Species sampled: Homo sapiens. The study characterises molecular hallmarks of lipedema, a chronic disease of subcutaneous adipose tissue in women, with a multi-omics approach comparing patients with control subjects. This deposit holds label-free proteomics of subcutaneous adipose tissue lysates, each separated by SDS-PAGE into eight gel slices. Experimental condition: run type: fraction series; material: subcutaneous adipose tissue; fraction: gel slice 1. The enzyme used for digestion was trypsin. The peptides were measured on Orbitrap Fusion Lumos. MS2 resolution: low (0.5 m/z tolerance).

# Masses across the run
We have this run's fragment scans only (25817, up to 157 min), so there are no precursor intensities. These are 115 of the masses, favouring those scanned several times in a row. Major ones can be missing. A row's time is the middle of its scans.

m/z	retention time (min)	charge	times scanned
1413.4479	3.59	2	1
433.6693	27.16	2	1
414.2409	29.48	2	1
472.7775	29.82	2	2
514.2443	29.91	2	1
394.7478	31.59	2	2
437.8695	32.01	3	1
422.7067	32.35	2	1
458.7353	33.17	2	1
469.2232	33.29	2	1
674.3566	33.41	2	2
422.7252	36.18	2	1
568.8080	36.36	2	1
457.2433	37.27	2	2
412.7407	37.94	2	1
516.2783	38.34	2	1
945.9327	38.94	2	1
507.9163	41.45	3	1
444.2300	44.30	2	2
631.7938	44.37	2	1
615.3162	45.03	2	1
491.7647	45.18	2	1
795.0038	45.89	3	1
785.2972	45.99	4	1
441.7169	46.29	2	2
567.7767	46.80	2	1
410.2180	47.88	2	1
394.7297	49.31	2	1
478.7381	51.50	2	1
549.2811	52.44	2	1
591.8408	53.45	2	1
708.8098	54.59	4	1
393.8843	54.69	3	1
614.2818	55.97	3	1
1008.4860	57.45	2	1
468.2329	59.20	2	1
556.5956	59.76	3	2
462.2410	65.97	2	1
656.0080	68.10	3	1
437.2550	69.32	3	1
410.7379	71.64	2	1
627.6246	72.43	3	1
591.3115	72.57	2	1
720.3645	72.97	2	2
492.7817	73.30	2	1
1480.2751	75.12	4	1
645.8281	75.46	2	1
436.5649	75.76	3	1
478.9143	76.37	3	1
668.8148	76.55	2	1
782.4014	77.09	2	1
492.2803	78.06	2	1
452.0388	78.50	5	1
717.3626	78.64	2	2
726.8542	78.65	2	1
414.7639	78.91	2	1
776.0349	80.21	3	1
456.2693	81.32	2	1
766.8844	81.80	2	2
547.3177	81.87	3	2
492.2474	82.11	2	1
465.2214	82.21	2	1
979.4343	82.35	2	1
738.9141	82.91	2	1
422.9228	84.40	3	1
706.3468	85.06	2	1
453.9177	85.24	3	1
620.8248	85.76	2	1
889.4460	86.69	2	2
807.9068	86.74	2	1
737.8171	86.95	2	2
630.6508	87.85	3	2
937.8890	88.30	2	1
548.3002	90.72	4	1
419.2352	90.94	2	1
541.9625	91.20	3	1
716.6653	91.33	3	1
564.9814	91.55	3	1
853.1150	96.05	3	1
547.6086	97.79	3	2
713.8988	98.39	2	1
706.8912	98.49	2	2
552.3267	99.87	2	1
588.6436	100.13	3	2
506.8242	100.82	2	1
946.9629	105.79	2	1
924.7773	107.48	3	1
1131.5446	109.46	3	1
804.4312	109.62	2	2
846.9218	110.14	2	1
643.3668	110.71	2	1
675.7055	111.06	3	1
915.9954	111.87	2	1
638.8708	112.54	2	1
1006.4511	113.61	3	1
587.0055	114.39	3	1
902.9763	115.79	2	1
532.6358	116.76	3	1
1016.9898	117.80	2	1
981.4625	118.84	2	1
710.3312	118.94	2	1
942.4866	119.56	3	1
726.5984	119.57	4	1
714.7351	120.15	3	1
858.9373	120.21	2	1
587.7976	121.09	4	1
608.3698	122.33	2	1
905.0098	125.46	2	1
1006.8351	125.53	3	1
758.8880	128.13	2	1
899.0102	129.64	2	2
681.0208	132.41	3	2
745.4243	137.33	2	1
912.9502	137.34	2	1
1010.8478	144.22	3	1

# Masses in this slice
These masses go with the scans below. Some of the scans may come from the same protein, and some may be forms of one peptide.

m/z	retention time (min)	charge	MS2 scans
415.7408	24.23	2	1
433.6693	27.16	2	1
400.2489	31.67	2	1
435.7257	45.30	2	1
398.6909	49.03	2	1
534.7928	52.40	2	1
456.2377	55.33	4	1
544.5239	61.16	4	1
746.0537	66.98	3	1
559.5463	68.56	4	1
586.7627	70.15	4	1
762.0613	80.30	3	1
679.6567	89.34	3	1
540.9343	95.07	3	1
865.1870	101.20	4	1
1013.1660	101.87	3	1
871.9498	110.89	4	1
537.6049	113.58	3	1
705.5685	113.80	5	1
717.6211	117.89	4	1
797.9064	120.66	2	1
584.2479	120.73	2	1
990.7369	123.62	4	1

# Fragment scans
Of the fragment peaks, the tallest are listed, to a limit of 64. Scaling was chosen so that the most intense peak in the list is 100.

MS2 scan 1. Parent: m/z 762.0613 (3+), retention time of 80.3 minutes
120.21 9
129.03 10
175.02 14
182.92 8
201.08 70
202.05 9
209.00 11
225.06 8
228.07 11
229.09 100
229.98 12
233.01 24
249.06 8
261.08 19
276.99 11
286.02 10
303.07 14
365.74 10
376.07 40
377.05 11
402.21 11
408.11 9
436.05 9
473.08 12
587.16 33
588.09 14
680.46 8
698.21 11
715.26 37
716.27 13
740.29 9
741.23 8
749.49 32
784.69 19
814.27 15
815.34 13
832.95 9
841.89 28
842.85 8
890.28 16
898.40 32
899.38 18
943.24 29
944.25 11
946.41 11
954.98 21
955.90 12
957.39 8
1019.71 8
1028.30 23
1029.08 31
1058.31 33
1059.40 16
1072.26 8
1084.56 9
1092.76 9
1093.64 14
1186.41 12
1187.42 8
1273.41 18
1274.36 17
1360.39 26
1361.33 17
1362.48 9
Call: VEFLLNAHSSKDEVQNAVQR
ID confidence: very high, 99%
Protein: Collagen alpha-3(VI) chain (COL6A3, P12111)
What each peak is:
120.21 9 (?)
129.03 10 (?)
175.02 14 (y1)
182.92 8 (?)
201.08 70 (a2)
202.05 9 (?)
209.00 11 (?)
225.06 8 (?)
228.07 11 (?)
229.09 100 (b2)
229.98 12 (?)
233.01 24 (?)
249.06 8 (?)
261.08 19 (?)
276.99 11 (?)
286.02 10 (y2-NH3)
303.07 14 (y2)
365.74 10 (?)
376.07 40 (b3)
377.05 11 (b3 isotope)
402.21 11 (y3)
408.11 9 (?)
436.05 9 (?)
473.08 12 (y4)
587.16 33 (y5)
588.09 14 (y5 isotope)
680.46 8 (?)
698.21 11 (?)
715.26 37 (y6)
716.27 13 (?)
740.29 9 (?)
741.23 8 (?)
749.49 32 (y13++)
784.69 19 (y14++)
814.27 15 (y7)
815.34 13 (?)
832.95 9 (y15-H2O++)
841.89 28 (y15++)
842.85 8 (?)
890.28 16 (?)
898.40 32 (y16++)
899.38 18 (?)
943.24 29 (y8)
944.25 11 (y8 isotope)
946.41 11 (?)
954.98 21 (y17++)
955.90 12 (?)
957.39 8 (?)
1019.71 8 (?)
1028.30 23 (y18++)
1029.08 31 (?)
1058.31 33 (y9)
1059.40 16 (y9 isotope)
1072.26 8 (?)
1084.56 9 (?)
1092.76 9 (y19++)
1093.64 14 (?)
1186.41 12 (y10)
1187.42 8 (y10 isotope)
1273.41 18 (y11)
1274.36 17 (y11 isotope)
1360.39 26 (y12)
1361.33 17 (y12 isotope)
1362.48 9 (?)

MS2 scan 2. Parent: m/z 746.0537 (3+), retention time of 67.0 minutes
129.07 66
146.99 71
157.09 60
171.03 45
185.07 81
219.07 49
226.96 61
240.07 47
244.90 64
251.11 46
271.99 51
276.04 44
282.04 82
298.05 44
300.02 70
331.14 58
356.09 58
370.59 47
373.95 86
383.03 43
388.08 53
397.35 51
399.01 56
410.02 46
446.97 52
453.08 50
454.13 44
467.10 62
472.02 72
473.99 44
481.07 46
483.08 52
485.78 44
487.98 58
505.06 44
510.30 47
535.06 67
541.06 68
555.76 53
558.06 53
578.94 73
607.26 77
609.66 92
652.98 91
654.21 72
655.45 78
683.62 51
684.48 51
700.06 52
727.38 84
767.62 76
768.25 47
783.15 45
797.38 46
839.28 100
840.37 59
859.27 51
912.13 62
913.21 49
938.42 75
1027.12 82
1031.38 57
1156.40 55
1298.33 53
Call: LASEAKPAAVAAEN(deam)EEIGSHIK
ID confidence: high, 95%
Protein: Talin-1 (TLN1, Q9Y490)
What each peak is:
129.07 66 (?)
146.99 71 (y1)
157.09 60 (a2)
171.03 45 (?)
185.07 81 (b2)
219.07 49 (?)
226.96 61 (?)
240.07 47 (?)
244.90 64 (?)
251.11 46 (?)
271.99 51 (b3)
276.04 44 (?)
282.04 82 (?)
298.05 44 (?)
300.02 70 (?)
331.14 58 (?)
356.09 58 (?)
370.59 47 (?)
373.95 86 (?)
383.03 43 (?)
388.08 53 (?)
397.35 51 (?)
399.01 56 (?)
410.02 46 (y11+++)
446.97 52 (?)
453.08 50 (?)
454.13 44 (?)
467.10 62 (?)
472.02 72 (b5)
473.99 44 (?)
481.07 46 (?)
483.08 52 (?)
485.78 44 (?)
487.98 58 (?)
505.06 44 (b11++)
510.30 47 (?)
535.06 67 (?)
541.06 68 (y5)
555.76 53 (?)
558.06 53 (?)
578.94 73 (?)
607.26 77 (?)
609.66 92 (?)
652.98 91 (?)
654.21 72 (?)
655.45 78 (?)
683.62 51 (?)
684.48 51 (?)
700.06 52 (?)
727.38 84 (b15++)
767.62 76 (?)
768.25 47 (b8)
783.15 45 (y7)
797.38 46 (?)
839.28 100 (b9)
840.37 59 (b9 isotope)
859.27 51 (?)
912.13 62 (y8)
913.21 49 (?)
938.42 75 (b10)
1027.12 82 (?)
1031.38 57 (?)
1156.40 55 (y10)
1298.33 53 (y12)

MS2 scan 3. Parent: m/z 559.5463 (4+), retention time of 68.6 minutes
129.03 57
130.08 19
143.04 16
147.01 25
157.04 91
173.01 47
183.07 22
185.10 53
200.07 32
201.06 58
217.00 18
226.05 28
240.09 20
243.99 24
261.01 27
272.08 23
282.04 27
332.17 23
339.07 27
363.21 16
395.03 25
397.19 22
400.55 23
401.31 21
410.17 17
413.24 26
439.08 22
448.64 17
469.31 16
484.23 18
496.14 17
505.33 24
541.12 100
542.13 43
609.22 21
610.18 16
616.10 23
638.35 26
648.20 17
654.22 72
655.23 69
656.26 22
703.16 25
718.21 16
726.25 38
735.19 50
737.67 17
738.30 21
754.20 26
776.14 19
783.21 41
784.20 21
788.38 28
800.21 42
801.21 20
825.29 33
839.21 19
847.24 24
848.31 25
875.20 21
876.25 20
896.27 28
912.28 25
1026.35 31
Compared with scan 2, this peptide measures about 0.98 Da lighter. The peaks in common include scan 2's b2, b3, b11++, y1, y5, y7 and y8.
Call: LASEAKPAAVAAENEEIGSHIK
ID confidence: very high, 99%
Protein: Talin-1 (TLN1, Q9Y490)
What each peak is:
129.03 57 (y1-H2O)
130.08 19 (?)
143.04 16 (?)
147.01 25 (y1)
157.04 91 (a2)
173.01 47 (?)
183.07 22 (?)
185.10 53 (b2)
200.07 32 (?)
201.06 58 (b4++)
217.00 18 (?)
226.05 28 (?)
240.09 20 (?)
243.99 24 (a3)
261.01 27 (?)
272.08 23 (b3)
282.04 27 (?)
332.17 23 (?)
339.07 27 (?)
363.21 16 (?)
395.03 25 (?)
397.19 22 (y3)
400.55 23 (?)
401.31 21 (?)
410.17 17 (?)
413.24 26 (?)
439.08 22 (?)
448.64 17 (?)
469.31 16 (?)
484.23 18 (y4)
496.14 17 (b11-H2O++)
505.33 24 (b11++)
541.12 100 (y5)
542.13 43 (y5 isotope)
609.22 21 (?)
610.18 16 (?)
616.10 23 (?)
638.35 26 (?)
648.20 17 (?)
654.22 72 (y6)
655.23 69 (?)
656.26 22 (?)
703.16 25 (?)
718.21 16 (?)
726.25 38 (?)
735.19 50 (?)
737.67 17 (?)
738.30 21 (?)
754.20 26 (?)
776.14 19 (?)
783.21 41 (y7)
784.20 21 (y7 isotope)
788.38 28 (?)
800.21 42 (?)
801.21 20 (?)
825.29 33 (?)
839.21 19 (?)
847.24 24 (?)
848.31 25 (b17++)
875.20 21 (?)
876.25 20 (?)
896.27 28 (?)
912.28 25 (y8)
1026.35 31 (y9)

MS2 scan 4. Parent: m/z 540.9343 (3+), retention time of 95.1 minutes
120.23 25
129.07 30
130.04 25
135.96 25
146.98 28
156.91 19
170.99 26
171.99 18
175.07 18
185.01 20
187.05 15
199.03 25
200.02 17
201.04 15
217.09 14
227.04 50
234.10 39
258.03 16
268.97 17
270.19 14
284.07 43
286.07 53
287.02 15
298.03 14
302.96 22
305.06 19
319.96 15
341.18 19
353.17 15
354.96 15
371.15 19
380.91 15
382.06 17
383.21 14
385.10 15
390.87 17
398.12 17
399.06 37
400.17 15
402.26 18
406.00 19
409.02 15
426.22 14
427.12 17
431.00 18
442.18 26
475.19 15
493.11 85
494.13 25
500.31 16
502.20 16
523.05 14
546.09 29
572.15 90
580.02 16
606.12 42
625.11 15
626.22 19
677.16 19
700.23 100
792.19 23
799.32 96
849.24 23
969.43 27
Call: NGNLPEFGDAISTASK
ID confidence: very high, 99%
Protein: Talin-1 (TLN1, Q9Y490)
What each peak is:
120.23 25 (?)
129.07 30 (y1-H2O)
130.04 25 (?)
135.96 25 (?)
146.98 28 (y1)
156.91 19 (?)
170.99 26 (?)
171.99 18 (?)
175.07 18 (?)
185.01 20 (?)
187.05 15 (?)
199.03 25 (?)
200.02 17 (?)
201.04 15 (?)
217.09 14 (?)
227.04 50 (?)
234.10 39 (y2)
258.03 16 (a3)
268.97 17 (b3-NH3)
270.19 14 (?)
284.07 43 (?)
286.07 53 (b3)
287.02 15 (?)
298.03 14 (?)
302.96 22 (?)
305.06 19 (y3)
319.96 15 (?)
341.18 19 (?)
353.17 15 (?)
354.96 15 (?)
371.15 19 (?)
380.91 15 (?)
382.06 17 (b4-NH3)
383.21 14 (?)
385.10 15 (?)
390.87 17 (?)
398.12 17 (?)
399.06 37 (b4)
400.17 15 (?)
402.26 18 (?)
406.00 19 (y4)
409.02 15 (?)
426.22 14 (?)
427.12 17 (?)
431.00 18 (?)
442.18 26 (?)
475.19 15 (?)
493.11 85 (y5)
494.13 25 (y5 isotope)
500.31 16 (?)
502.20 16 (?)
523.05 14 (?)
546.09 29 (?)
572.15 90 (?)
580.02 16 (?)
606.12 42 (y6)
625.11 15 (b6)
626.22 19 (?)
677.16 19 (y7)
700.23 100 (?)
792.19 23 (y8)
799.32 96 (?)
849.24 23 (y9)
969.43 27 (?)

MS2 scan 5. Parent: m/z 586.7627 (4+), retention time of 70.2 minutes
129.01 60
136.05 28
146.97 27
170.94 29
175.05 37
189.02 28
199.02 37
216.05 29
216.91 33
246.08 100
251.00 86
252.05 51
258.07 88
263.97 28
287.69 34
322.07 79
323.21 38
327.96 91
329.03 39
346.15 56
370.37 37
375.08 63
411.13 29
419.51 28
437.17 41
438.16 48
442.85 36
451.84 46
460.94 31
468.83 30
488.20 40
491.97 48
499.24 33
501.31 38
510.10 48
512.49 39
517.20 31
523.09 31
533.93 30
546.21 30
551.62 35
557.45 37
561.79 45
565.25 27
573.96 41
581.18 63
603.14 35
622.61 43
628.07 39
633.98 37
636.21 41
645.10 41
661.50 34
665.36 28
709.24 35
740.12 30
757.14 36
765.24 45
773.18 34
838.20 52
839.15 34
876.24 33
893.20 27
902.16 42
Call: ESM(ox)DTINHASQLVEQAHDM(ox)R
ID confidence: very high, 99%
Protein: Laminin subunit alpha-4 (LAMA4, Q16363)
What each peak is:
129.01 60 (?)
136.05 28 (?)
146.97 27 (?)
170.94 29 (?)
175.05 37 (y1)
189.02 28 (a2)
199.02 37 (?)
216.05 29 (?)
216.91 33 (b2)
246.08 100 (?)
251.00 86 (?)
252.05 51 (?)
258.07 88 (?)
263.97 28 (?)
287.69 34 (?)
322.07 79 (y2)
323.21 38 (?)
327.96 91 (?)
329.03 39 (?)
346.15 56 (?)
370.37 37 (?)
375.08 63 (?)
411.13 29 (?)
419.51 28 (?)
437.17 41 (y3)
438.16 48 (?)
442.85 36 (?)
451.84 46 (?)
460.94 31 (?)
468.83 30 (?)
488.20 40 (?)
491.97 48 (?)
499.24 33 (?)
501.31 38 (?)
510.10 48 (?)
512.49 39 (?)
517.20 31 (?)
523.09 31 (?)
533.93 30 (?)
546.21 30 (?)
551.62 35 (b10++)
557.45 37 (?)
561.79 45 (?)
565.25 27 (?)
573.96 41 (y4)
581.18 63 (?)
603.14 35 (?)
622.61 43 (?)
628.07 39 (?)
633.98 37 (?)
636.21 41 (?)
645.10 41 (y5)
661.50 34 (?)
665.36 28 (y11++)
709.24 35 (?)
740.12 30 (?)
757.14 36 (?)
765.24 45 (?)
773.18 34 (y6)
838.20 52 (?)
839.15 34 (?)
876.24 33 (?)
893.20 27 (?)
902.16 42 (y7)

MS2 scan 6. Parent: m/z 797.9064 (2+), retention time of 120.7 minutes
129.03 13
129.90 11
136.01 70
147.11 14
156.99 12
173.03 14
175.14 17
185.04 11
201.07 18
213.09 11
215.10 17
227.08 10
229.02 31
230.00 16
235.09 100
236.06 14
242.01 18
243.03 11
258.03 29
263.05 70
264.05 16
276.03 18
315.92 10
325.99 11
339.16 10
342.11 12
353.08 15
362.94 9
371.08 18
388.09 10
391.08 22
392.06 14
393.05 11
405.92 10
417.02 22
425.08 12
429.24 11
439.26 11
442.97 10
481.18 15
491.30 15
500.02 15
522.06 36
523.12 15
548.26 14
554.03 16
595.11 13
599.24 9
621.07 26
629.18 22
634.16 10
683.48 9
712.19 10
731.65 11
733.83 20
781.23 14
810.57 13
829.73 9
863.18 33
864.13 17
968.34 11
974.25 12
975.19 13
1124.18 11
Call: VYVELQELVMDEK
ID confidence: very high, 99%
Protein: Band 3 anion transport protein (SLC4A1, P02730)
What each peak is:
129.03 13 (y1-H2O)
129.90 11 (?)
136.01 70 (Imm-Y)
147.11 14 (y1)
156.99 12 (?)
173.03 14 (?)
175.14 17 (?)
185.04 11 (?)
201.07 18 (?)
213.09 11 (?)
215.10 17 (?)
227.08 10 (?)
229.02 31 (?)
230.00 16 (?)
235.09 100 (a2)
236.06 14 (?)
242.01 18 (?)
243.03 11 (?)
258.03 29 (y2-H2O)
263.05 70 (b2)
264.05 16 (?)
276.03 18 (y2)
315.92 10 (?)
325.99 11 (?)
339.16 10 (?)
342.11 12 (?)
353.08 15 (?)
362.94 9 (?)
371.08 18 (?)
388.09 10 (?)
391.08 22 (y3)
392.06 14 (?)
393.05 11 (?)
405.92 10 (?)
417.02 22 (?)
425.08 12 (?)
429.24 11 (?)
439.26 11 (?)
442.97 10 (?)
481.18 15 (?)
491.30 15 (b4)
500.02 15 (?)
522.06 36 (y4)
523.12 15 (y4 isotope)
548.26 14 (?)
554.03 16 (?)
595.11 13 (?)
599.24 9 (?)
621.07 26 (y5)
629.18 22 (?)
634.16 10 (?)
683.48 9 (?)
712.19 10 (?)
731.65 11 (?)
733.83 20 (?)
781.23 14 (?)
810.57 13 (?)
829.73 9 (?)
863.18 33 (y7)
864.13 17 (y7 isotope)
968.34 11 (?)
974.25 12 (b8 or y8-NH3)
975.19 13 (?)
1124.18 11 (?)

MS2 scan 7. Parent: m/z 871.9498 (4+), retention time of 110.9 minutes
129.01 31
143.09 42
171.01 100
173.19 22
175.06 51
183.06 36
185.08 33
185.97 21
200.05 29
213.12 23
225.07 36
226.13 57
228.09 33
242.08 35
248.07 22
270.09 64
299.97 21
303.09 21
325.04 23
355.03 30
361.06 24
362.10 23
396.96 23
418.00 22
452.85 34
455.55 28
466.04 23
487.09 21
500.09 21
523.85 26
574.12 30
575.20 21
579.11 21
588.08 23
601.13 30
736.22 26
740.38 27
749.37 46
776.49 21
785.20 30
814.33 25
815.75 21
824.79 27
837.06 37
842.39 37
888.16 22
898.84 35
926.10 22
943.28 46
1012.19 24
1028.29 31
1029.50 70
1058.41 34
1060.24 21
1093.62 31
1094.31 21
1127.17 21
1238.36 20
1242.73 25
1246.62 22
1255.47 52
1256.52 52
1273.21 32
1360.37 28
Against scan 1, the neutral mass is about 1200.61 Da heavier. Recurring here: that scan's y1, y2, y7, y9, y13++ and y16++.
Call: VAVIQFSDDPKVEFLLN(deam)AHSSKDEVQNAVQR
ID confidence: high, 90%
Protein: Collagen alpha-3(VI) chain (COL6A3, P12111)
What each peak is:
129.01 31 (?)
143.09 42 (a2)
171.01 100 (b2)
173.19 22 (?)
175.06 51 (y1)
183.06 36 (?)
185.08 33 (?)
185.97 21 (?)
200.05 29 (?)
213.12 23 (?)
225.07 36 (?)
226.13 57 (?)
228.09 33 (?)
242.08 35 (a3)
248.07 22 (?)
270.09 64 (b3)
299.97 21 (?)
303.09 21 (y2)
325.04 23 (?)
355.03 30 (?)
361.06 24 (?)
362.10 23 (?)
396.96 23 (?)
418.00 22 (?)
452.85 34 (?)
455.55 28 (?)
466.04 23 (?)
487.09 21 (?)
500.09 21 (?)
523.85 26 (?)
574.12 30 (?)
575.20 21 (?)
579.11 21 (?)
588.08 23 (?)
601.13 30 (?)
736.22 26 (?)
740.38 27 (?)
749.37 46 (y13++)
776.49 21 (?)
785.20 30 (?)
814.33 25 (y7)
815.75 21 (?)
824.79 27 (?)
837.06 37 (?)
842.39 37 (y15++ or b8-H2O)
888.16 22 (?)
898.84 35 (y16++)
926.10 22 (?)
943.28 46 (y8 or y25+++)
1012.19 24 (?)
1028.29 31 (?)
1029.50 70 (y18++)
1058.41 34 (y9)
1060.24 21 (?)
1093.62 31 (y19++)
1094.31 21 (?)
1127.17 21 (?)
1238.36 20 (?)
1242.73 25 (?)
1246.62 22 (y22-H2O++)
1255.47 52 (y22++)
1256.52 52 (y11-NH3)
1273.21 32 (?)
1360.37 28 (?)

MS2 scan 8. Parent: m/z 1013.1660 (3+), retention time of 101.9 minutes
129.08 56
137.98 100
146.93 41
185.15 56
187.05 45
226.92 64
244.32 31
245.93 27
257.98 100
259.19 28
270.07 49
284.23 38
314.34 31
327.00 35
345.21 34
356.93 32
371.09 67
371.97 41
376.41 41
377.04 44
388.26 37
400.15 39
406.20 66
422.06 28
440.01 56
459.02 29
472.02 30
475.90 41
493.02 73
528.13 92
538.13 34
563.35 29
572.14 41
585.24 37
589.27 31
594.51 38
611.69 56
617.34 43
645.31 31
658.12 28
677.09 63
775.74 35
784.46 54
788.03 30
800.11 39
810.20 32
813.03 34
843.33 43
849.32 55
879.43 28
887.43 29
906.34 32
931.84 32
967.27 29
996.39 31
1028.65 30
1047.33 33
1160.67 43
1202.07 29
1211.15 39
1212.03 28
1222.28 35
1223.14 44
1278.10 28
Compared with scan 4, this peptide measures about 1416.70 Da heavier. Shared peaks include scan 4's y1, y4, y5, y7 and y9.
Call: VLGEAM(ox)TGISQNAKN(deam)GNLPEFGDAISTASK
ID confidence: low, 50%
Runners-up: VLGEAM(ox)TGISQN(deam)AKNGNLPEFGDAISTASK (very low, 15%); VLGEAM(ox)TGISQ(deam)NAKNGNLPEFGDAISTASK (very low, 10%); VLGEAM(ox)TGISQNAKNGN(deam)LPEFGDAISTASK (very low, 10%)
Protein: Talin-1 (TLN1, Q9Y490)
What each peak is for the leading candidate:
129.08 56 (y1-H2O)
137.98 100 (?)
146.93 41 (y1)
185.15 56 (a2)
187.05 45 (?)
226.92 64 (?)
244.32 31 (?)
245.93 27 (?)
257.98 100 (?)
259.19 28 (?)
270.07 49 (b3)
284.23 38 (?)
314.34 31 (?)
327.00 35 (?)
345.21 34 (?)
356.93 32 (?)
371.09 67 (?)
371.97 41 (?)
376.41 41 (?)
377.04 44 (?)
388.26 37 (?)
400.15 39 (?)
406.20 66 (y4)
422.06 28 (?)
440.01 56 (?)
459.02 29 (?)
472.02 30 (?)
475.90 41 (?)
493.02 73 (y5)
528.13 92 (?)
538.13 34 (?)
563.35 29 (y11++)
572.14 41 (?)
585.24 37 (?)
589.27 31 (?)
594.51 38 (?)
611.69 56 (?)
617.34 43 (b6)
645.31 31 (?)
658.12 28 (?)
677.09 63 (y7)
775.74 35 (?)
784.46 54 (?)
788.03 30 (?)
800.11 39 (?)
810.20 32 (?)
813.03 34 (?)
843.33 43 (?)
849.32 55 (y9)
879.43 28 (?)
887.43 29 (?)
906.34 32 (?)
931.84 32 (?)
967.27 29 (?)
996.39 31 (y10)
1028.65 30 (?)
1047.33 33 (?)
1160.67 43 (y23++)
1202.07 29 (y24-H2O++)
1211.15 39 (y24++)
1212.03 28 (?)
1222.28 35 (y12)
1223.14 44 (?)
1278.10 28 (?)

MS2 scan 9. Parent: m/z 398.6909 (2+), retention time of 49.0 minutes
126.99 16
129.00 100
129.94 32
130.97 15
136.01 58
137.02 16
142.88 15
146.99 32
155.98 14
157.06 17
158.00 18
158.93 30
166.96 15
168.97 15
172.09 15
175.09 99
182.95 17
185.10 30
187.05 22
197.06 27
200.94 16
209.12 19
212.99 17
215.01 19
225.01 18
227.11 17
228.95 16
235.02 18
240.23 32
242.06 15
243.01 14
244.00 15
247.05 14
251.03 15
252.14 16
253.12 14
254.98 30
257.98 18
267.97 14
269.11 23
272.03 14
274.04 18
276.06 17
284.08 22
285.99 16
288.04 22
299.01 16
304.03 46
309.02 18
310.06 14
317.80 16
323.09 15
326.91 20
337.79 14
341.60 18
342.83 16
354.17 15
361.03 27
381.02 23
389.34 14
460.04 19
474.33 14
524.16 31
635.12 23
Call: no peptide assigned

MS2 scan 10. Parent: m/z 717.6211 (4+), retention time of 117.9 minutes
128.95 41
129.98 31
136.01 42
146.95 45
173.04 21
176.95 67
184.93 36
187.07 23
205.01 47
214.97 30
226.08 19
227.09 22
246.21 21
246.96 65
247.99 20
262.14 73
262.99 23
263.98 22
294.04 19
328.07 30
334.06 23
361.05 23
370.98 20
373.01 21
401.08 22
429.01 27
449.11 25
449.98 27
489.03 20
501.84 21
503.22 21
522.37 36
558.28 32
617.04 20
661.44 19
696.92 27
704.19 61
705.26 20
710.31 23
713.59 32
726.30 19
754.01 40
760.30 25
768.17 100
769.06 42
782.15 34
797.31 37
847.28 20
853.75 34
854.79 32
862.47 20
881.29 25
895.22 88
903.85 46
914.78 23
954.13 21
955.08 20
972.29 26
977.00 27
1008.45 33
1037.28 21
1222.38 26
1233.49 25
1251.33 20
Call: QYNDGLSHFVISSVSPTRYELIVDK
ID confidence: very high, 99%
Protein: Laminin subunit alpha-4 (LAMA4, Q16363)
What each peak is:
128.95 41 (?)
129.98 31 (?)
136.01 42 (Imm-Y)
146.95 45 (y1)
173.04 21 (?)
176.95 67 (?)
184.93 36 (?)
187.07 23 (?)
205.01 47 (?)
214.97 30 (?)
226.08 19 (?)
227.09 22 (?)
246.21 21 (?)
246.96 65 (?)
247.99 20 (?)
262.14 73 (y2)
262.99 23 (?)
263.98 22 (?)
294.04 19 (?)
328.07 30 (?)
334.06 23 (?)
361.05 23 (y3)
370.98 20 (?)
373.01 21 (?)
401.08 22 (?)
429.01 27 (?)
449.11 25 (?)
449.98 27 (?)
489.03 20 (?)
501.84 21 (?)
503.22 21 (b4-H2O or y13+++)
522.37 36 (?)
558.28 32 (?)
617.04 20 (?)
661.44 19 (?)
696.92 27 (?)
704.19 61 (?)
705.26 20 (?)
710.31 23 (y12++)
713.59 32 (?)
726.30 19 (?)
754.01 40 (y13++)
760.30 25 (b7-H2O)
768.17 100 (?)
769.06 42 (?)
782.15 34 (?)
797.31 37 (y14++)
847.28 20 (?)
853.75 34 (y15++ or y23-H2O+++)
854.79 32 (?)
862.47 20 (y7-NH3)
881.29 25 (?)
895.22 88 (?)
903.85 46 (y16++)
914.78 23 (?)
954.13 21 (?)
955.08 20 (?)
972.29 26 (?)
977.00 27 (y17++)
1008.45 33 (?)
1037.28 21 (?)
1222.38 26 (?)
1233.49 25 (y10)
1251.33 20 (?)

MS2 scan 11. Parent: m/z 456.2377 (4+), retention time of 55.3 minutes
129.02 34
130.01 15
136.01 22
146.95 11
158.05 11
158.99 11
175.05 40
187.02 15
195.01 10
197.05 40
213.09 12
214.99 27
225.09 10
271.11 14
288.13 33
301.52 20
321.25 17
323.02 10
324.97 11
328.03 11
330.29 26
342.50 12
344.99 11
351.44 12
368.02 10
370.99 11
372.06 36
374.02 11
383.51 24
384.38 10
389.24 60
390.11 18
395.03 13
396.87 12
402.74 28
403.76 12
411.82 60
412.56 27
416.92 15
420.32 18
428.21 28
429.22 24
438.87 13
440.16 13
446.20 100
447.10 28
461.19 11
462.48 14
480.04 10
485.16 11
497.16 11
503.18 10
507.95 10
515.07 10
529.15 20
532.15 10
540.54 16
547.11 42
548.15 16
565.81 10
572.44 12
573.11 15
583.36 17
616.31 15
Call: ELM(ox)EEKKEEITGTLR
ID confidence: very high, 99%
Protein: Talin-1 (TLN1, Q9Y490)
What each peak is:
129.02 34 (?)
130.01 15 (?)
136.01 22 (?)
146.95 11 (?)
158.05 11 (y1-NH3)
158.99 11 (?)
175.05 40 (y1)
187.02 15 (?)
195.01 10 (?)
197.05 40 (?)
213.09 12 (?)
214.99 27 (?)
225.09 10 (b2-H2O)
271.11 14 (y2-NH3)
288.13 33 (y2)
301.52 20 (?)
321.25 17 (?)
323.02 10 (?)
324.97 11 (?)
328.03 11 (?)
330.29 26 (?)
342.50 12 (?)
344.99 11 (?)
351.44 12 (?)
368.02 10 (?)
370.99 11 (?)
372.06 36 (b3-H2O)
374.02 11 (?)
383.51 24 (?)
384.38 10 (?)
389.24 60 (y3)
390.11 18 (?)
395.03 13 (?)
396.87 12 (?)
402.74 28 (?)
403.76 12 (?)
411.82 60 (?)
412.56 27 (?)
416.92 15 (?)
420.32 18 (?)
428.21 28 (y4-H2O)
429.22 24 (?)
438.87 13 (?)
440.16 13 (?)
446.20 100 (y4)
447.10 28 (y4 isotope)
461.19 11 (?)
462.48 14 (?)
480.04 10 (?)
485.16 11 (?)
497.16 11 (?)
503.18 10 (?)
507.95 10 (?)
515.07 10 (?)
529.15 20 (?)
532.15 10 (?)
540.54 16 (?)
547.11 42 (y5)
548.15 16 (y5 isotope)
565.81 10 (?)
572.44 12 (?)
573.11 15 (?)
583.36 17 (?)
616.31 15 (?)

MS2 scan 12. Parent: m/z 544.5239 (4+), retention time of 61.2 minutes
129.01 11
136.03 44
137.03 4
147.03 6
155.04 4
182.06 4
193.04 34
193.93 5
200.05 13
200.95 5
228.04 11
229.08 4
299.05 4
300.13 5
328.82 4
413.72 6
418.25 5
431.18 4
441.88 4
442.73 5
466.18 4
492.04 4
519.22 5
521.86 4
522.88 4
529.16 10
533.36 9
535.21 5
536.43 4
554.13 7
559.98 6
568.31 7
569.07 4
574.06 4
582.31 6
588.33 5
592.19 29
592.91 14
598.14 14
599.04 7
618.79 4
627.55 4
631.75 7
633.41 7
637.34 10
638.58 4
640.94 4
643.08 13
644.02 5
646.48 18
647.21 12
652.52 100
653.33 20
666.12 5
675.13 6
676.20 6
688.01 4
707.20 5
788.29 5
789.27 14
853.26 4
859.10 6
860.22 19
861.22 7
Call: unidentified

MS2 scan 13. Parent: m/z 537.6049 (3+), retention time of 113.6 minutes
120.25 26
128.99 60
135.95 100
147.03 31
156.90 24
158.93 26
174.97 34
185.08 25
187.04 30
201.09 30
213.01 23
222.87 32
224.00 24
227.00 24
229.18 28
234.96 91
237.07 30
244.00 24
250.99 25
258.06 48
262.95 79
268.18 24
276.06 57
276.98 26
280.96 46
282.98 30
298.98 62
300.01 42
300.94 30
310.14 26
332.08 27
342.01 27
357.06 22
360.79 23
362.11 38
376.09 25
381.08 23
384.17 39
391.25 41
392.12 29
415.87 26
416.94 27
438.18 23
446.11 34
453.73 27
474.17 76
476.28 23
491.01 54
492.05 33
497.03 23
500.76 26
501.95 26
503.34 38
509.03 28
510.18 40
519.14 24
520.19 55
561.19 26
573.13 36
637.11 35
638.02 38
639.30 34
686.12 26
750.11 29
Relative to scan 6, this peptide measures about 15.99 Da heavier. Recurring here: that scan's b2, b4, y1, y2 and y3. Shifted by that mass: that scan's y5 to 637.11.
Call: VYVELQELVM(ox)DEK
ID confidence: very high, 99%
Protein: Band 3 anion transport protein (SLC4A1, P02730)
What each peak is:
120.25 26 (?)
128.99 60 (y1-H2O)
135.95 100 (Imm-Y)
147.03 31 (y1)
156.90 24 (?)
158.93 26 (?)
174.97 34 (?)
185.08 25 (?)
187.04 30 (?)
201.09 30 (?)
213.01 23 (?)
222.87 32 (?)
224.00 24 (?)
227.00 24 (?)
229.18 28 (?)
234.96 91 (a2)
237.07 30 (?)
244.00 24 (?)
250.99 25 (?)
258.06 48 (?)
262.95 79 (b2)
268.18 24 (?)
276.06 57 (y2)
276.98 26 (?)
280.96 46 (?)
282.98 30 (?)
298.98 62 (?)
300.01 42 (?)
300.94 30 (?)
310.14 26 (?)
332.08 27 (?)
342.01 27 (?)
357.06 22 (?)
360.79 23 (?)
362.11 38 (b3)
376.09 25 (y6++)
381.08 23 (?)
384.17 39 (?)
391.25 41 (y3)
392.12 29 (?)
415.87 26 (?)
416.94 27 (?)
438.18 23 (?)
446.11 34 (?)
453.73 27 (?)
474.17 76 (?)
476.28 23 (?)
491.01 54 (b4)
492.05 33 (?)
497.03 23 (?)
500.76 26 (?)
501.95 26 (?)
503.34 38 (?)
509.03 28 (?)
510.18 40 (?)
519.14 24 (?)
520.19 55 (?)
561.19 26 (y9++)
573.13 36 (?)
637.11 35 (y5)
638.02 38 (?)
639.30 34 (?)
686.12 26 (?)
750.11 29 (y6)

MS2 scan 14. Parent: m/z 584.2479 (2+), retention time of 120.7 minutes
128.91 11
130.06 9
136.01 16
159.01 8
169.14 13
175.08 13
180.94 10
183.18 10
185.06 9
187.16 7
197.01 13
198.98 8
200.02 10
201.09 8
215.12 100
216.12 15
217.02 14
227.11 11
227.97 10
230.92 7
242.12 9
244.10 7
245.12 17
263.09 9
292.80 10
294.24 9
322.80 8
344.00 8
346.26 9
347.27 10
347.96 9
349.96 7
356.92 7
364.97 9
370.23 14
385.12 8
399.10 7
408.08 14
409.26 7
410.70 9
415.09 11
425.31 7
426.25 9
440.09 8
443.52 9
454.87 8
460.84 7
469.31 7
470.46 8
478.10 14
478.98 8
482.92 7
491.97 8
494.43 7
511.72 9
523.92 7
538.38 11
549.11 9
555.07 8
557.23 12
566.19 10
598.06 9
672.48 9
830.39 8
Call: DEYDEVAMPV
ID confidence: high, 90%
Protein: Band 3 anion transport protein (SLC4A1, P02730)
What each peak is:
128.91 11 (?)
130.06 9 (?)
136.01 16 (Imm-Y)
159.01 8 (?)
169.14 13 (?)
175.08 13 (?)
180.94 10 (?)
183.18 10 (?)
185.06 9 (?)
187.16 7 (?)
197.01 13 (?)
198.98 8 (?)
200.02 10 (?)
201.09 8 (?)
215.12 100 (y2)
216.12 15 (?)
217.02 14 (?)
227.11 11 (b2-H2O)
227.97 10 (?)
230.92 7 (?)
242.12 9 (?)
244.10 7 (?)
245.12 17 (b2)
263.09 9 (?)
292.80 10 (?)
294.24 9 (?)
322.80 8 (?)
344.00 8 (?)
346.26 9 (y3)
347.27 10 (?)
347.96 9 (?)
349.96 7 (?)
356.92 7 (?)
364.97 9 (?)
370.23 14 (?)
385.12 8 (?)
399.10 7 (y4-H2O)
408.08 14 (b3)
409.26 7 (?)
410.70 9 (?)
415.09 11 (?)
425.31 7 (?)
426.25 9 (?)
440.09 8 (?)
443.52 9 (?)
454.87 8 (?)
460.84 7 (?)
469.31 7 (?)
470.46 8 (?)
478.10 14 (?)
478.98 8 (?)
482.92 7 (?)
491.97 8 (?)
494.43 7 (?)
511.72 9 (?)
523.92 7 (?)
538.38 11 (?)
549.11 9 (?)
555.07 8 (?)
557.23 12 (?)
566.19 10 (?)
598.06 9 (?)
672.48 9 (?)
830.39 8 (?)

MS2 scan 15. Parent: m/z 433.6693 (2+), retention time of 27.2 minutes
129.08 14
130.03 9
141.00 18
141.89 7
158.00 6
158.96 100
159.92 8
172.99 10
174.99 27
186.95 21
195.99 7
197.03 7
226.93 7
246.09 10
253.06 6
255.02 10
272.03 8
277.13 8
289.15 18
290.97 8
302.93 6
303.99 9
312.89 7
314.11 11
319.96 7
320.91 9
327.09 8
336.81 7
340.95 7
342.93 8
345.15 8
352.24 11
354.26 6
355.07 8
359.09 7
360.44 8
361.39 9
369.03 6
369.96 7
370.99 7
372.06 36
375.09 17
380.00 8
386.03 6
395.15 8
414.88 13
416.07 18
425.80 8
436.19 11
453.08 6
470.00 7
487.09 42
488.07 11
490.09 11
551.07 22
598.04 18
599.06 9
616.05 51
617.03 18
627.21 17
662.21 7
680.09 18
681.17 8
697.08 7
Call: DAEDM(ox)NR
ID confidence: very high, 99%
Protein: Laminin subunit alpha-4 (LAMA4, Q16363)
What each peak is:
129.08 14 (?)
130.03 9 (?)
141.00 18 (?)
141.89 7 (?)
158.00 6 (y1-NH3)
158.96 100 (a2)
159.92 8 (?)
172.99 10 (?)
174.99 27 (y1)
186.95 21 (b2)
195.99 7 (?)
197.03 7 (?)
226.93 7 (?)
246.09 10 (?)
253.06 6 (?)
255.02 10 (?)
272.03 8 (y2-NH3)
277.13 8 (?)
289.15 18 (y2)
290.97 8 (?)
302.93 6 (?)
303.99 9 (?)
312.89 7 (?)
314.11 11 (?)
319.96 7 (?)
320.91 9 (?)
327.09 8 (?)
336.81 7 (?)
340.95 7 (?)
342.93 8 (?)
345.15 8 (?)
352.24 11 (?)
354.26 6 (?)
355.07 8 (?)
359.09 7 (?)
360.44 8 (?)
361.39 9 (?)
369.03 6 (?)
369.96 7 (?)
370.99 7 (?)
372.06 36 (?)
375.09 17 (?)
380.00 8 (?)
386.03 6 (?)
395.15 8 (?)
414.88 13 (?)
416.07 18 (?)
425.80 8 (?)
436.19 11 (y3)
453.08 6 (?)
470.00 7 (?)
487.09 42 (?)
488.07 11 (?)
490.09 11 (?)
551.07 22 (y4)
598.04 18 (?)
599.06 9 (?)
616.05 51 (?)
617.03 18 (?)
627.21 17 (?)
662.21 7 (y5-H2O)
680.09 18 (y5)
681.17 8 (y5 isotope)
697.08 7 (?)

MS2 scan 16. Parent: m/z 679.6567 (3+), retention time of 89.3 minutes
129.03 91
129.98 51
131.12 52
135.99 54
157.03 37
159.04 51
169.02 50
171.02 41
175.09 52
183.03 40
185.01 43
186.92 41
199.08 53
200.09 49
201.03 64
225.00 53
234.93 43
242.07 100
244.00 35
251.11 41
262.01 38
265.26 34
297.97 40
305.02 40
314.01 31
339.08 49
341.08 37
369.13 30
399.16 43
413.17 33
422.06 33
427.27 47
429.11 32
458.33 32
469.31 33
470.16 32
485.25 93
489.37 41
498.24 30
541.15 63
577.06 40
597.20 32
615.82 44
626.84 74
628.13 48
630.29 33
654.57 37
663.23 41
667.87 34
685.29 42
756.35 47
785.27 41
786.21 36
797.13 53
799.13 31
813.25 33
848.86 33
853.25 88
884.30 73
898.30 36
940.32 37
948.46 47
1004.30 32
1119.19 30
Call: IQVSMM(ox)FDGQSAVEVHSR
ID confidence: moderate, 65%
Runners-up: IQVSM(ox)MFDGQSAVEVHSR (very low, 35%)
These differ only in where the modification sits.
Protein: Laminin subunit alpha-4 (LAMA4, Q16363)
What each peak is for the leading candidate:
129.03 91 (?)
129.98 51 (?)
131.12 52 (?)
135.99 54 (?)
157.03 37 (?)
159.04 51 (?)
169.02 50 (?)
171.02 41 (?)
175.09 52 (y1)
183.03 40 (?)
185.01 43 (?)
186.92 41 (?)
199.08 53 (?)
200.09 49 (?)
201.03 64 (?)
225.00 53 (?)
234.93 43 (?)
242.07 100 (b2)
244.00 35 (?)
251.11 41 (?)
262.01 38 (y2)
265.26 34 (?)
297.97 40 (?)
305.02 40 (?)
314.01 31 (?)
339.08 49 (?)
341.08 37 (b3)
369.13 30 (?)
399.16 43 (y3)
413.17 33 (?)
422.06 33 (?)
427.27 47 (?)
429.11 32 (?)
458.33 32 (?)
469.31 33 (?)
470.16 32 (?)
485.25 93 (?)
489.37 41 (?)
498.24 30 (y4)
541.15 63 (?)
577.06 40 (b10++)
597.20 32 (?)
615.82 44 (?)
626.84 74 (?)
628.13 48 (?)
630.29 33 (?)
654.57 37 (?)
663.23 41 (?)
667.87 34 (?)
685.29 42 (?)
756.35 47 (?)
785.27 41 (?)
786.21 36 (?)
797.13 53 (y7)
799.13 31 (?)
813.25 33 (?)
848.86 33 (y15++)
853.25 88 (b7)
884.30 73 (y8)
898.30 36 (y16++)
940.32 37 (?)
948.46 47 (?)
1004.30 32 (?)
1119.19 30 (?)

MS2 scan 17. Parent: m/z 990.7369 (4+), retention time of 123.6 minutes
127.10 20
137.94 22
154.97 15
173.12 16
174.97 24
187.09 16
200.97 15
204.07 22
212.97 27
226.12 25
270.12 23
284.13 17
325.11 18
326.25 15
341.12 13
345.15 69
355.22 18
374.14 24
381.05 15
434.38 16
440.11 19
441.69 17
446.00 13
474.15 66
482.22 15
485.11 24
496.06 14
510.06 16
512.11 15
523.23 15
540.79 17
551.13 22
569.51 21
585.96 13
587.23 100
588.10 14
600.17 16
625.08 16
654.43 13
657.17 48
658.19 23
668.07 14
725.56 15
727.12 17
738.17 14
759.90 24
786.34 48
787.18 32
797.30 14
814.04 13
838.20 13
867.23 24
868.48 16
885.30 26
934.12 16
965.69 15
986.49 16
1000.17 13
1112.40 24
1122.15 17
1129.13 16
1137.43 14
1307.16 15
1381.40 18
Call: AEGPDVAVDLPKGDINIEGPSM(ox)NIEGPDLNVEGPEGGLK with an M+1 precursor
ID confidence: high, 85%
Protein: Neuroblast differentiation-associated protein AHNAK (AHNAK, Q09666)
What each peak is:
127.10 20 (?)
137.94 22 (?)
154.97 15 (?)
173.12 16 (a2)
174.97 24 (?)
187.09 16 (?)
200.97 15 (b2)
204.07 22 (?)
212.97 27 (?)
226.12 25 (?)
270.12 23 (?)
284.13 17 (?)
325.11 18 (?)
326.25 15 (?)
341.12 13 (?)
345.15 69 (?)
355.22 18 (b4)
374.14 24 (y4)
381.05 15 (?)
434.38 16 (?)
440.11 19 (?)
441.69 17 (?)
446.00 13 (?)
474.15 66 (?)
482.22 15 (?)
485.11 24 (y5-H2O)
496.06 14 (?)
510.06 16 (?)
512.11 15 (?)
523.23 15 (?)
540.79 17 (?)
551.13 22 (b6-H2O)
569.51 21 (?)
585.96 13 (?)
587.23 100 (?)
588.10 14 (?)
600.17 16 (y6)
625.08 16 (?)
654.43 13 (?)
657.17 48 (y7)
658.19 23 (y7 isotope)
668.07 14 (?)
725.56 15 (?)
727.12 17 (?)
738.17 14 (?)
759.90 24 (?)
786.34 48 (y8)
787.18 32 (?)
797.30 14 (?)
814.04 13 (?)
838.20 13 (?)
867.23 24 (?)
868.48 16 (?)
885.30 26 (y9)
934.12 16 (?)
965.69 15 (?)
986.49 16 (y19++)
1000.17 13 (?)
1112.40 24 (y11)
1122.15 17 (?)
1129.13 16 (?)
1137.43 14 (?)
1307.16 15 (?)
1381.40 18 (y14)

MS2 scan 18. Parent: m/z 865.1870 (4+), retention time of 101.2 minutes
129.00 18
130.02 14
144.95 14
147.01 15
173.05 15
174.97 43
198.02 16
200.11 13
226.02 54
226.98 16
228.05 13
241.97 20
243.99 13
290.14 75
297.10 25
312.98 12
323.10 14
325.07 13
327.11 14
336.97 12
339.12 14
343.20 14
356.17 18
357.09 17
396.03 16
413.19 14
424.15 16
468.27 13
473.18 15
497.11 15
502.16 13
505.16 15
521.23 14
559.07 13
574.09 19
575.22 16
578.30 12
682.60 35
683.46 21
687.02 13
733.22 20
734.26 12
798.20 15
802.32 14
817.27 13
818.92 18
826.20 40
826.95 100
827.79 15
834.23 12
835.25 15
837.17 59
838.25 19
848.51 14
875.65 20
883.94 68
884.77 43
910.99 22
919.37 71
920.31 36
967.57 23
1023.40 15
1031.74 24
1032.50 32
Call: TASTPTPPQTGGGLEPQAN(deam)GETPQVAVIVRPDDR
ID confidence: very low, 30%
Runners-up: TASTPTPPQTGGGLEPQANGETPQ(deam)VAVIVRPDDR (very low, 5%)
These differ only in where the modification sits.
Protein: Eukaryotic translation initiation factor 4 gamma 1 (EIF4G1, Q04637), if the peptide is right
What each peak is for the leading candidate:
129.00 18 (?)
130.02 14 (?)
144.95 14 (?)
147.01 15 (?)
173.05 15 (b2)
174.97 43 (y1)
198.02 16 (?)
200.11 13 (?)
226.02 54 (?)
226.98 16 (?)
228.05 13 (?)
241.97 20 (?)
243.99 13 (?)
290.14 75 (y2)
297.10 25 (?)
312.98 12 (?)
323.10 14 (?)
325.07 13 (?)
327.11 14 (?)
336.97 12 (?)
339.12 14 (?)
343.20 14 (b4-H2O)
356.17 18 (?)
357.09 17 (?)
396.03 16 (?)
413.19 14 (?)
424.15 16 (?)
468.27 13 (?)
473.18 15 (?)
497.11 15 (?)
502.16 13 (y4)
505.16 15 (?)
521.23 14 (?)
559.07 13 (?)
574.09 19 (?)
575.22 16 (?)
578.30 12 (?)
682.60 35 (?)
683.46 21 (?)
687.02 13 (?)
733.22 20 (?)
734.26 12 (?)
798.20 15 (?)
802.32 14 (?)
817.27 13 (?)
818.92 18 (?)
826.20 40 (y24+++)
826.95 100 (?)
827.79 15 (?)
834.23 12 (?)
835.25 15 (?)
837.17 59 (?)
838.25 19 (?)
848.51 14 (?)
875.65 20 (?)
883.94 68 (y16++)
884.77 43 (?)
910.99 22 (?)
919.37 71 (y17++)
920.31 36 (?)
967.57 23 (?)
1023.40 15 (?)
1031.74 24 (?)
1032.50 32 (y19++)

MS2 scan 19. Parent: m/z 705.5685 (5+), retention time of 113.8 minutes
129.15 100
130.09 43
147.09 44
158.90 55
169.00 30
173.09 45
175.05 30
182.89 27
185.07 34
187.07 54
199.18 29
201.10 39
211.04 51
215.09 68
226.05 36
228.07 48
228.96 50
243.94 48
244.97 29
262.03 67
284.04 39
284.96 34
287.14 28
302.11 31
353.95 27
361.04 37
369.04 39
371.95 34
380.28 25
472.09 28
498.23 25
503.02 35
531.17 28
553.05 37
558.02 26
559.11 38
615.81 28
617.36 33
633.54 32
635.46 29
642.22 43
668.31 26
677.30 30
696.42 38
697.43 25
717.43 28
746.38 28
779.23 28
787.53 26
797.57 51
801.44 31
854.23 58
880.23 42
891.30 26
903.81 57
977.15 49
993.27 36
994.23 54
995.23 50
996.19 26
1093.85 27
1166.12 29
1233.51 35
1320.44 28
Relative to scan 10, the neutral mass is about 656.35 Da heavier. Shared peaks include scan 10's y1, y2, y3, y10, y14++, y16++ and y17++.
Call: VQSVDKQYNDGLSHFVISSVSPTRYELIVDK
ID confidence: high, 90%
Protein: Laminin subunit alpha-4 (LAMA4, Q16363)
What each peak is:
129.15 100 (y1-H2O)
130.09 43 (?)
147.09 44 (y1)
158.90 55 (?)
169.00 30 (?)
173.09 45 (?)
175.05 30 (?)
182.89 27 (?)
185.07 34 (?)
187.07 54 (?)
199.18 29 (?)
201.10 39 (?)
211.04 51 (?)
215.09 68 (?)
226.05 36 (?)
228.07 48 (b2)
228.96 50 (?)
243.94 48 (?)
244.97 29 (?)
262.03 67 (y2)
284.04 39 (?)
284.96 34 (?)
287.14 28 (a3)
302.11 31 (?)
353.95 27 (?)
361.04 37 (y3)
369.04 39 (?)
371.95 34 (?)
380.28 25 (?)
472.09 28 (?)
498.23 25 (?)
503.02 35 (?)
531.17 28 (?)
553.05 37 (?)
558.02 26 (?)
559.11 38 (?)
615.81 28 (?)
617.36 33 (?)
633.54 32 (?)
635.46 29 (?)
642.22 43 (?)
668.31 26 (?)
677.30 30 (?)
696.42 38 (?)
697.43 25 (?)
717.43 28 (?)
746.38 28 (?)
779.23 28 (?)
787.53 26 (?)
797.57 51 (y14++)
801.44 31 (?)
854.23 58 (y15++)
880.23 42 (?)
891.30 26 (?)
903.81 57 (y16++)
977.15 49 (y17++)
993.27 36 (?)
994.23 54 (?)
995.23 50 (?)
996.19 26 (?)
1093.85 27 (?)
1166.12 29 (?)
1233.51 35 (y10)
1320.44 28 (y11)

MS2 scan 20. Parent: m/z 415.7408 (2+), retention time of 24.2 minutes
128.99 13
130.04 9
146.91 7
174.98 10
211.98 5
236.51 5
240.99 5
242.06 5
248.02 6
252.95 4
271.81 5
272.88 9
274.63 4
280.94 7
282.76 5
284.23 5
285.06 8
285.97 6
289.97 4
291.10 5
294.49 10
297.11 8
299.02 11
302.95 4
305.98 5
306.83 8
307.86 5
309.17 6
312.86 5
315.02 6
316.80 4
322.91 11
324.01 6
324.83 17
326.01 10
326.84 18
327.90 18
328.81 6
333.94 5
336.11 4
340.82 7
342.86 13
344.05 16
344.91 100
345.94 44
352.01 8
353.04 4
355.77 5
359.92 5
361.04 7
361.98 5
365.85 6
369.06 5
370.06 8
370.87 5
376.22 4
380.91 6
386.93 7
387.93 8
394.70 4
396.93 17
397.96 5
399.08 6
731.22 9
Call: VGSKNPTK
ID confidence: high, 95%
Protein: Laminin subunit alpha-4 (LAMA4, Q16363)
What each peak is:
128.99 13 (a2 or y1-H2O)
130.04 9 (?)
146.91 7 (?)
174.98 10 (?)
211.98 5 (?)
236.51 5 (?)
240.99 5 (?)
242.06 5 (?)
248.02 6 (y2)
252.95 4 (?)
271.81 5 (?)
272.88 9 (?)
274.63 4 (?)
280.94 7 (?)
282.76 5 (?)
284.23 5 (?)
285.06 8 (?)
285.97 6 (?)
289.97 4 (?)
291.10 5 (?)
294.49 10 (y5++)
297.11 8 (?)
299.02 11 (?)
302.95 4 (?)
305.98 5 (?)
306.83 8 (?)
307.86 5 (?)
309.17 6 (?)
312.86 5 (?)
315.02 6 (?)
316.80 4 (?)
322.91 11 (?)
324.01 6 (?)
324.83 17 (?)
326.01 10 (?)
326.84 18 (?)
327.90 18 (?)
328.81 6 (?)
333.94 5 (?)
336.11 4 (?)
340.82 7 (?)
342.86 13 (b7++)
344.05 16 (?)
344.91 100 (y3)
345.94 44 (?)
352.01 8 (?)
353.04 4 (?)
355.77 5 (?)
359.92 5 (?)
361.04 7 (?)
361.98 5 (?)
365.85 6 (?)
369.06 5 (?)
370.06 8 (?)
370.87 5 (?)
376.22 4 (?)
380.91 6 (?)
386.93 7 (?)
387.93 8 (?)
394.70 4 (?)
396.93 17 (?)
397.96 5 (?)
399.08 6 (?)
731.22 9 (y7)

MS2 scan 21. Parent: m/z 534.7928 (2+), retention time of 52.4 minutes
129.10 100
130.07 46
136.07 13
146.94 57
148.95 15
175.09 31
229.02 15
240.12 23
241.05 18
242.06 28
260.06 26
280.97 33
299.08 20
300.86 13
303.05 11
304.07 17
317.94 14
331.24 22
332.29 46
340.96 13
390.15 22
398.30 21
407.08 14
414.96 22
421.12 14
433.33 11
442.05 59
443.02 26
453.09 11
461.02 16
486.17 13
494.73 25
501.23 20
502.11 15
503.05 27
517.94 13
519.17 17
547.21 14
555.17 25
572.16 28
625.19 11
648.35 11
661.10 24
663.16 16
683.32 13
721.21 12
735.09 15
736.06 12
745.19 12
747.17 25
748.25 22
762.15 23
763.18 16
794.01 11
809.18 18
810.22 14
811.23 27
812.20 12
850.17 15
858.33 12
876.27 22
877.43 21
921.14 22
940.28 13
Call: KEYM(ox)GLAIK
ID confidence: very high, 99%
Protein: Laminin subunit alpha-4 (LAMA4, Q16363)
What each peak is:
129.10 100 (y1-H2O)
130.07 46 (?)
136.07 13 (Imm-Y)
146.94 57 (y1)
148.95 15 (?)
175.09 31 (?)
229.02 15 (?)
240.12 23 (b2-H2O)
241.05 18 (?)
242.06 28 (y2-H2O)
260.06 26 (y2)
280.97 33 (?)
299.08 20 (?)
300.86 13 (?)
303.05 11 (?)
304.07 17 (?)
317.94 14 (?)
331.24 22 (y3)
332.29 46 (?)
340.96 13 (?)
390.15 22 (?)
398.30 21 (?)
407.08 14 (?)
414.96 22 (?)
421.12 14 (b3)
433.33 11 (?)
442.05 59 (?)
443.02 26 (?)
453.09 11 (?)
461.02 16 (?)
486.17 13 (?)
494.73 25 (?)
501.23 20 (y5)
502.11 15 (?)
503.05 27 (?)
517.94 13 (?)
519.17 17 (?)
547.21 14 (?)
555.17 25 (?)
572.16 28 (?)
625.19 11 (b5)
648.35 11 (y6)
661.10 24 (?)
663.16 16 (?)
683.32 13 (?)
721.21 12 (b6-NH3)
735.09 15 (?)
736.06 12 (?)
745.19 12 (?)
747.17 25 (?)
748.25 22 (?)
762.15 23 (?)
763.18 16 (?)
794.01 11 (?)
809.18 18 (b7)
810.22 14 (?)
811.23 27 (y7)
812.20 12 (y7 isotope)
850.17 15 (?)
858.33 12 (?)
876.27 22 (?)
877.43 21 (?)
921.14 22 (?)
940.28 13 (y8)

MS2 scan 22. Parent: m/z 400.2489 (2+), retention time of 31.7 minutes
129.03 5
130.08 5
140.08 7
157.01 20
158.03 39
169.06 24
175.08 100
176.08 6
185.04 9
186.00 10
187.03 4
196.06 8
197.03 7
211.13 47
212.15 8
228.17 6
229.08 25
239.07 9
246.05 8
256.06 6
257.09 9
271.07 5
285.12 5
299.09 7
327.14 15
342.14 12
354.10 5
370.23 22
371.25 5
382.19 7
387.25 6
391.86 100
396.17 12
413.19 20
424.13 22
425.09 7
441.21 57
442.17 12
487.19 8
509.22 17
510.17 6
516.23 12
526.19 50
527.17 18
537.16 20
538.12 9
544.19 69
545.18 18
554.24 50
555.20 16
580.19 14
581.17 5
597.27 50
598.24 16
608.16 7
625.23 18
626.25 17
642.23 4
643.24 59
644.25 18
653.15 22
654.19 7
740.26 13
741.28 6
Call: RVGGALAR
ID confidence: low, 55%
Runners-up: RVANIAR (low, 45%)
The fragments do not clearly separate these candidates.
Protein: Laminin subunit alpha-4 (LAMA4, Q16363), if the peptide is right
What each peak is for the leading candidate:
129.03 5 (a1)
130.08 5 (?)
140.08 7 (?)
157.01 20 (y1-H2O)
158.03 39 (?)
169.06 24 (?)
175.08 100 (y1)
176.08 6 (?)
185.04 9 (?)
186.00 10 (?)
187.03 4 (?)
196.06 8 (?)
197.03 7 (?)
211.13 47 (?)
212.15 8 (?)
228.17 6 (?)
229.08 25 (y2-NH3)
239.07 9 (b2-NH3)
246.05 8 (y2)
256.06 6 (b2)
257.09 9 (?)
271.07 5 (?)
285.12 5 (a3)
299.09 7 (?)
327.14 15 (?)
342.14 12 (y3-NH3 or a4)
354.10 5 (?)
370.23 22 (b4)
371.25 5 (b4 isotope)
382.19 7 (?)
387.25 6 (?)
391.86 100 (?)
396.17 12 (?)
413.19 20 (y4-NH3 or a5)
424.13 22 (b5-NH3)
425.09 7 (b5-NH3 isotope)
441.21 57 (b5)
442.17 12 (b5 isotope)
487.19 8 (y5)
509.22 17 (?)
510.17 6 (?)
516.23 12 (?)
526.19 50 (?)
527.17 18 (?)
537.16 20 (b6-NH3)
538.12 9 (b6-NH3 isotope)
544.19 69 (y6)
545.18 18 (y6 isotope)
554.24 50 (b6)
555.20 16 (b6 isotope)
580.19 14 (?)
581.17 5 (?)
597.27 50 (?)
598.24 16 (?)
608.16 7 (b7-NH3)
625.23 18 (b7)
626.25 17 (?)
642.23 4 (?)
643.24 59 (y7)
644.25 18 (y7 isotope)
653.15 22 (?)
654.19 7 (?)
740.26 13 (?)
741.28 6 (?)

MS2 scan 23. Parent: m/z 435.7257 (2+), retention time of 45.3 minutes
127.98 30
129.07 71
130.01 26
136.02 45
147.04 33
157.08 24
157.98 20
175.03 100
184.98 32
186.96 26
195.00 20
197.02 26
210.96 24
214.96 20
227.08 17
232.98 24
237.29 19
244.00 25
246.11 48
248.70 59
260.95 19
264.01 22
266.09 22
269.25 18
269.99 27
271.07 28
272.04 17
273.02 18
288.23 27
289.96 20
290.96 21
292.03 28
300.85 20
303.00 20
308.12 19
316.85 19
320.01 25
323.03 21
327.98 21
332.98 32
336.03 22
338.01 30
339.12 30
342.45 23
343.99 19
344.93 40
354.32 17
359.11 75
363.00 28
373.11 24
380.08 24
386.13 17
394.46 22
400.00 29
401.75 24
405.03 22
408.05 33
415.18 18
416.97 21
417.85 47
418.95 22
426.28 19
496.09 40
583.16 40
Call: QDPGQGLR
ID confidence: very high, 98%
Protein: T cell receptor beta variable 19 (TRBV19, A0A075B6N1) (or a close relative)
What each peak is:
127.98 30 (?)
129.07 71 (?)
130.01 26 (?)
136.02 45 (?)
147.04 33 (?)
157.08 24 (y1-H2O)
157.98 20 (?)
175.03 100 (y1)
184.98 32 (?)
186.96 26 (?)
195.00 20 (?)
197.02 26 (?)
210.96 24 (?)
214.96 20 (?)
227.08 17 (b2-NH3)
232.98 24 (?)
237.29 19 (?)
244.00 25 (b2)
246.11 48 (?)
248.70 59 (?)
260.95 19 (?)
264.01 22 (?)
266.09 22 (?)
269.25 18 (?)
269.99 27 (?)
271.07 28 (?)
272.04 17 (?)
273.02 18 (?)
288.23 27 (y2)
289.96 20 (?)
290.96 21 (?)
292.03 28 (?)
300.85 20 (?)
303.00 20 (?)
308.12 19 (?)
316.85 19 (?)
320.01 25 (?)
323.03 21 (b3-H2O)
327.98 21 (?)
332.98 32 (?)
336.03 22 (?)
338.01 30 (?)
339.12 30 (?)
342.45 23 (?)
343.99 19 (?)
344.93 40 (y3)
354.32 17 (?)
359.11 75 (?)
363.00 28 (?)
373.11 24 (?)
380.08 24 (b4-H2O)
386.13 17 (?)
394.46 22 (?)
400.00 29 (?)
401.75 24 (?)
405.03 22 (?)
408.05 33 (?)
415.18 18 (?)
416.97 21 (?)
417.85 47 (?)
418.95 22 (?)
426.28 19 (?)
496.09 40 (?)
583.16 40 (b6)

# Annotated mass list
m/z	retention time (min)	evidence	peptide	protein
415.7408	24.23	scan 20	VGSKNPTK	LAMA4
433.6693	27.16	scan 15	DAEDM(ox)NR	LAMA4
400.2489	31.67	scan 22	RVGGALAR (uncertain)	LAMA4, if the peptide is right
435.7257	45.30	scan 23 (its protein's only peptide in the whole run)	QDPGQGLR	TRBV19 (or a close relative) (rests on one peptide)
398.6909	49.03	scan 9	unknown	-
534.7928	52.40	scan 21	KEYM(ox)GLAIK	LAMA4
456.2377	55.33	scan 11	ELM(ox)EEKKEEITGTLR	TLN1
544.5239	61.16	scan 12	unknown	-
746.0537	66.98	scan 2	LASEAKPAAVAAEN(deam)EEIGSHIK	TLN1
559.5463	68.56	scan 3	LASEAKPAAVAAENEEIGSHIK	TLN1
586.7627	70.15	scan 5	ESM(ox)DTINHASQLVEQAHDM(ox)R	LAMA4
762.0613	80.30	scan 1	VEFLLNAHSSKDEVQNAVQR	COL6A3
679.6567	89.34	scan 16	IQVSMM(ox)FDGQSAVEVHSR (site uncertain)	LAMA4
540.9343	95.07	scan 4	NGNLPEFGDAISTASK	TLN1
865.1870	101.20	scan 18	TASTPTPPQTGGGLEPQAN(deam)GETPQVAVIVRPDDR (only a guess)	EIF4G1, if the peptide is right
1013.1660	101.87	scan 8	VLGEAM(ox)TGISQNAKN(deam)GNLPEFGDAISTASK (uncertain)	TLN1
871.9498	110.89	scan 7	VAVIQFSDDPKVEFLLN(deam)AHSSKDEVQNAVQR	COL6A3
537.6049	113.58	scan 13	VYVELQELVM(ox)DEK	SLC4A1
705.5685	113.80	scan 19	VQSVDKQYNDGLSHFVISSVSPTRYELIVDK	LAMA4
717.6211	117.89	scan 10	QYNDGLSHFVISSVSPTRYELIVDK	LAMA4
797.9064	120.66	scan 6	VYVELQELVMDEK	SLC4A1
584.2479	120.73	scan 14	DEYDEVAMPV	SLC4A1
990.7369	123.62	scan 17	AEGPDVAVDLPKGDINIEGPSM(ox)NIEGPDLNVEGPEGGLK with an M+1 precursor	AHNAK

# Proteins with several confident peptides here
- Scans 1 and 7: 2 peptides of Collagen alpha-3(VI) chain (COL6A3, P12111). These scans cover residues 1271-1301 of its 3177 residues.
- Scans 2, 3, 4, 8 and 11: 4 peptides of Talin-1 (TLN1, Q9Y490). These scans cover residues 132-146, 1402-1431 and 1896-1917 of its 2541 residues.
- Scans 5, 10, 15, 16, 19, 20 and 21: 7 peptides of Laminin subunit alpha-4 (LAMA4, Q16363). These scans cover residues 373-392, 501-507, 832-849, 892-900, 1300-1330 and 1333-1340 of its 1823 residues. Scan 22 may belong here too.
- Scans 6, 13 and 14: 2 peptides of Band 3 anion transport protein (SLC4A1, P02730). These scans cover residues 57-69 and 902-911 of its 911 residues.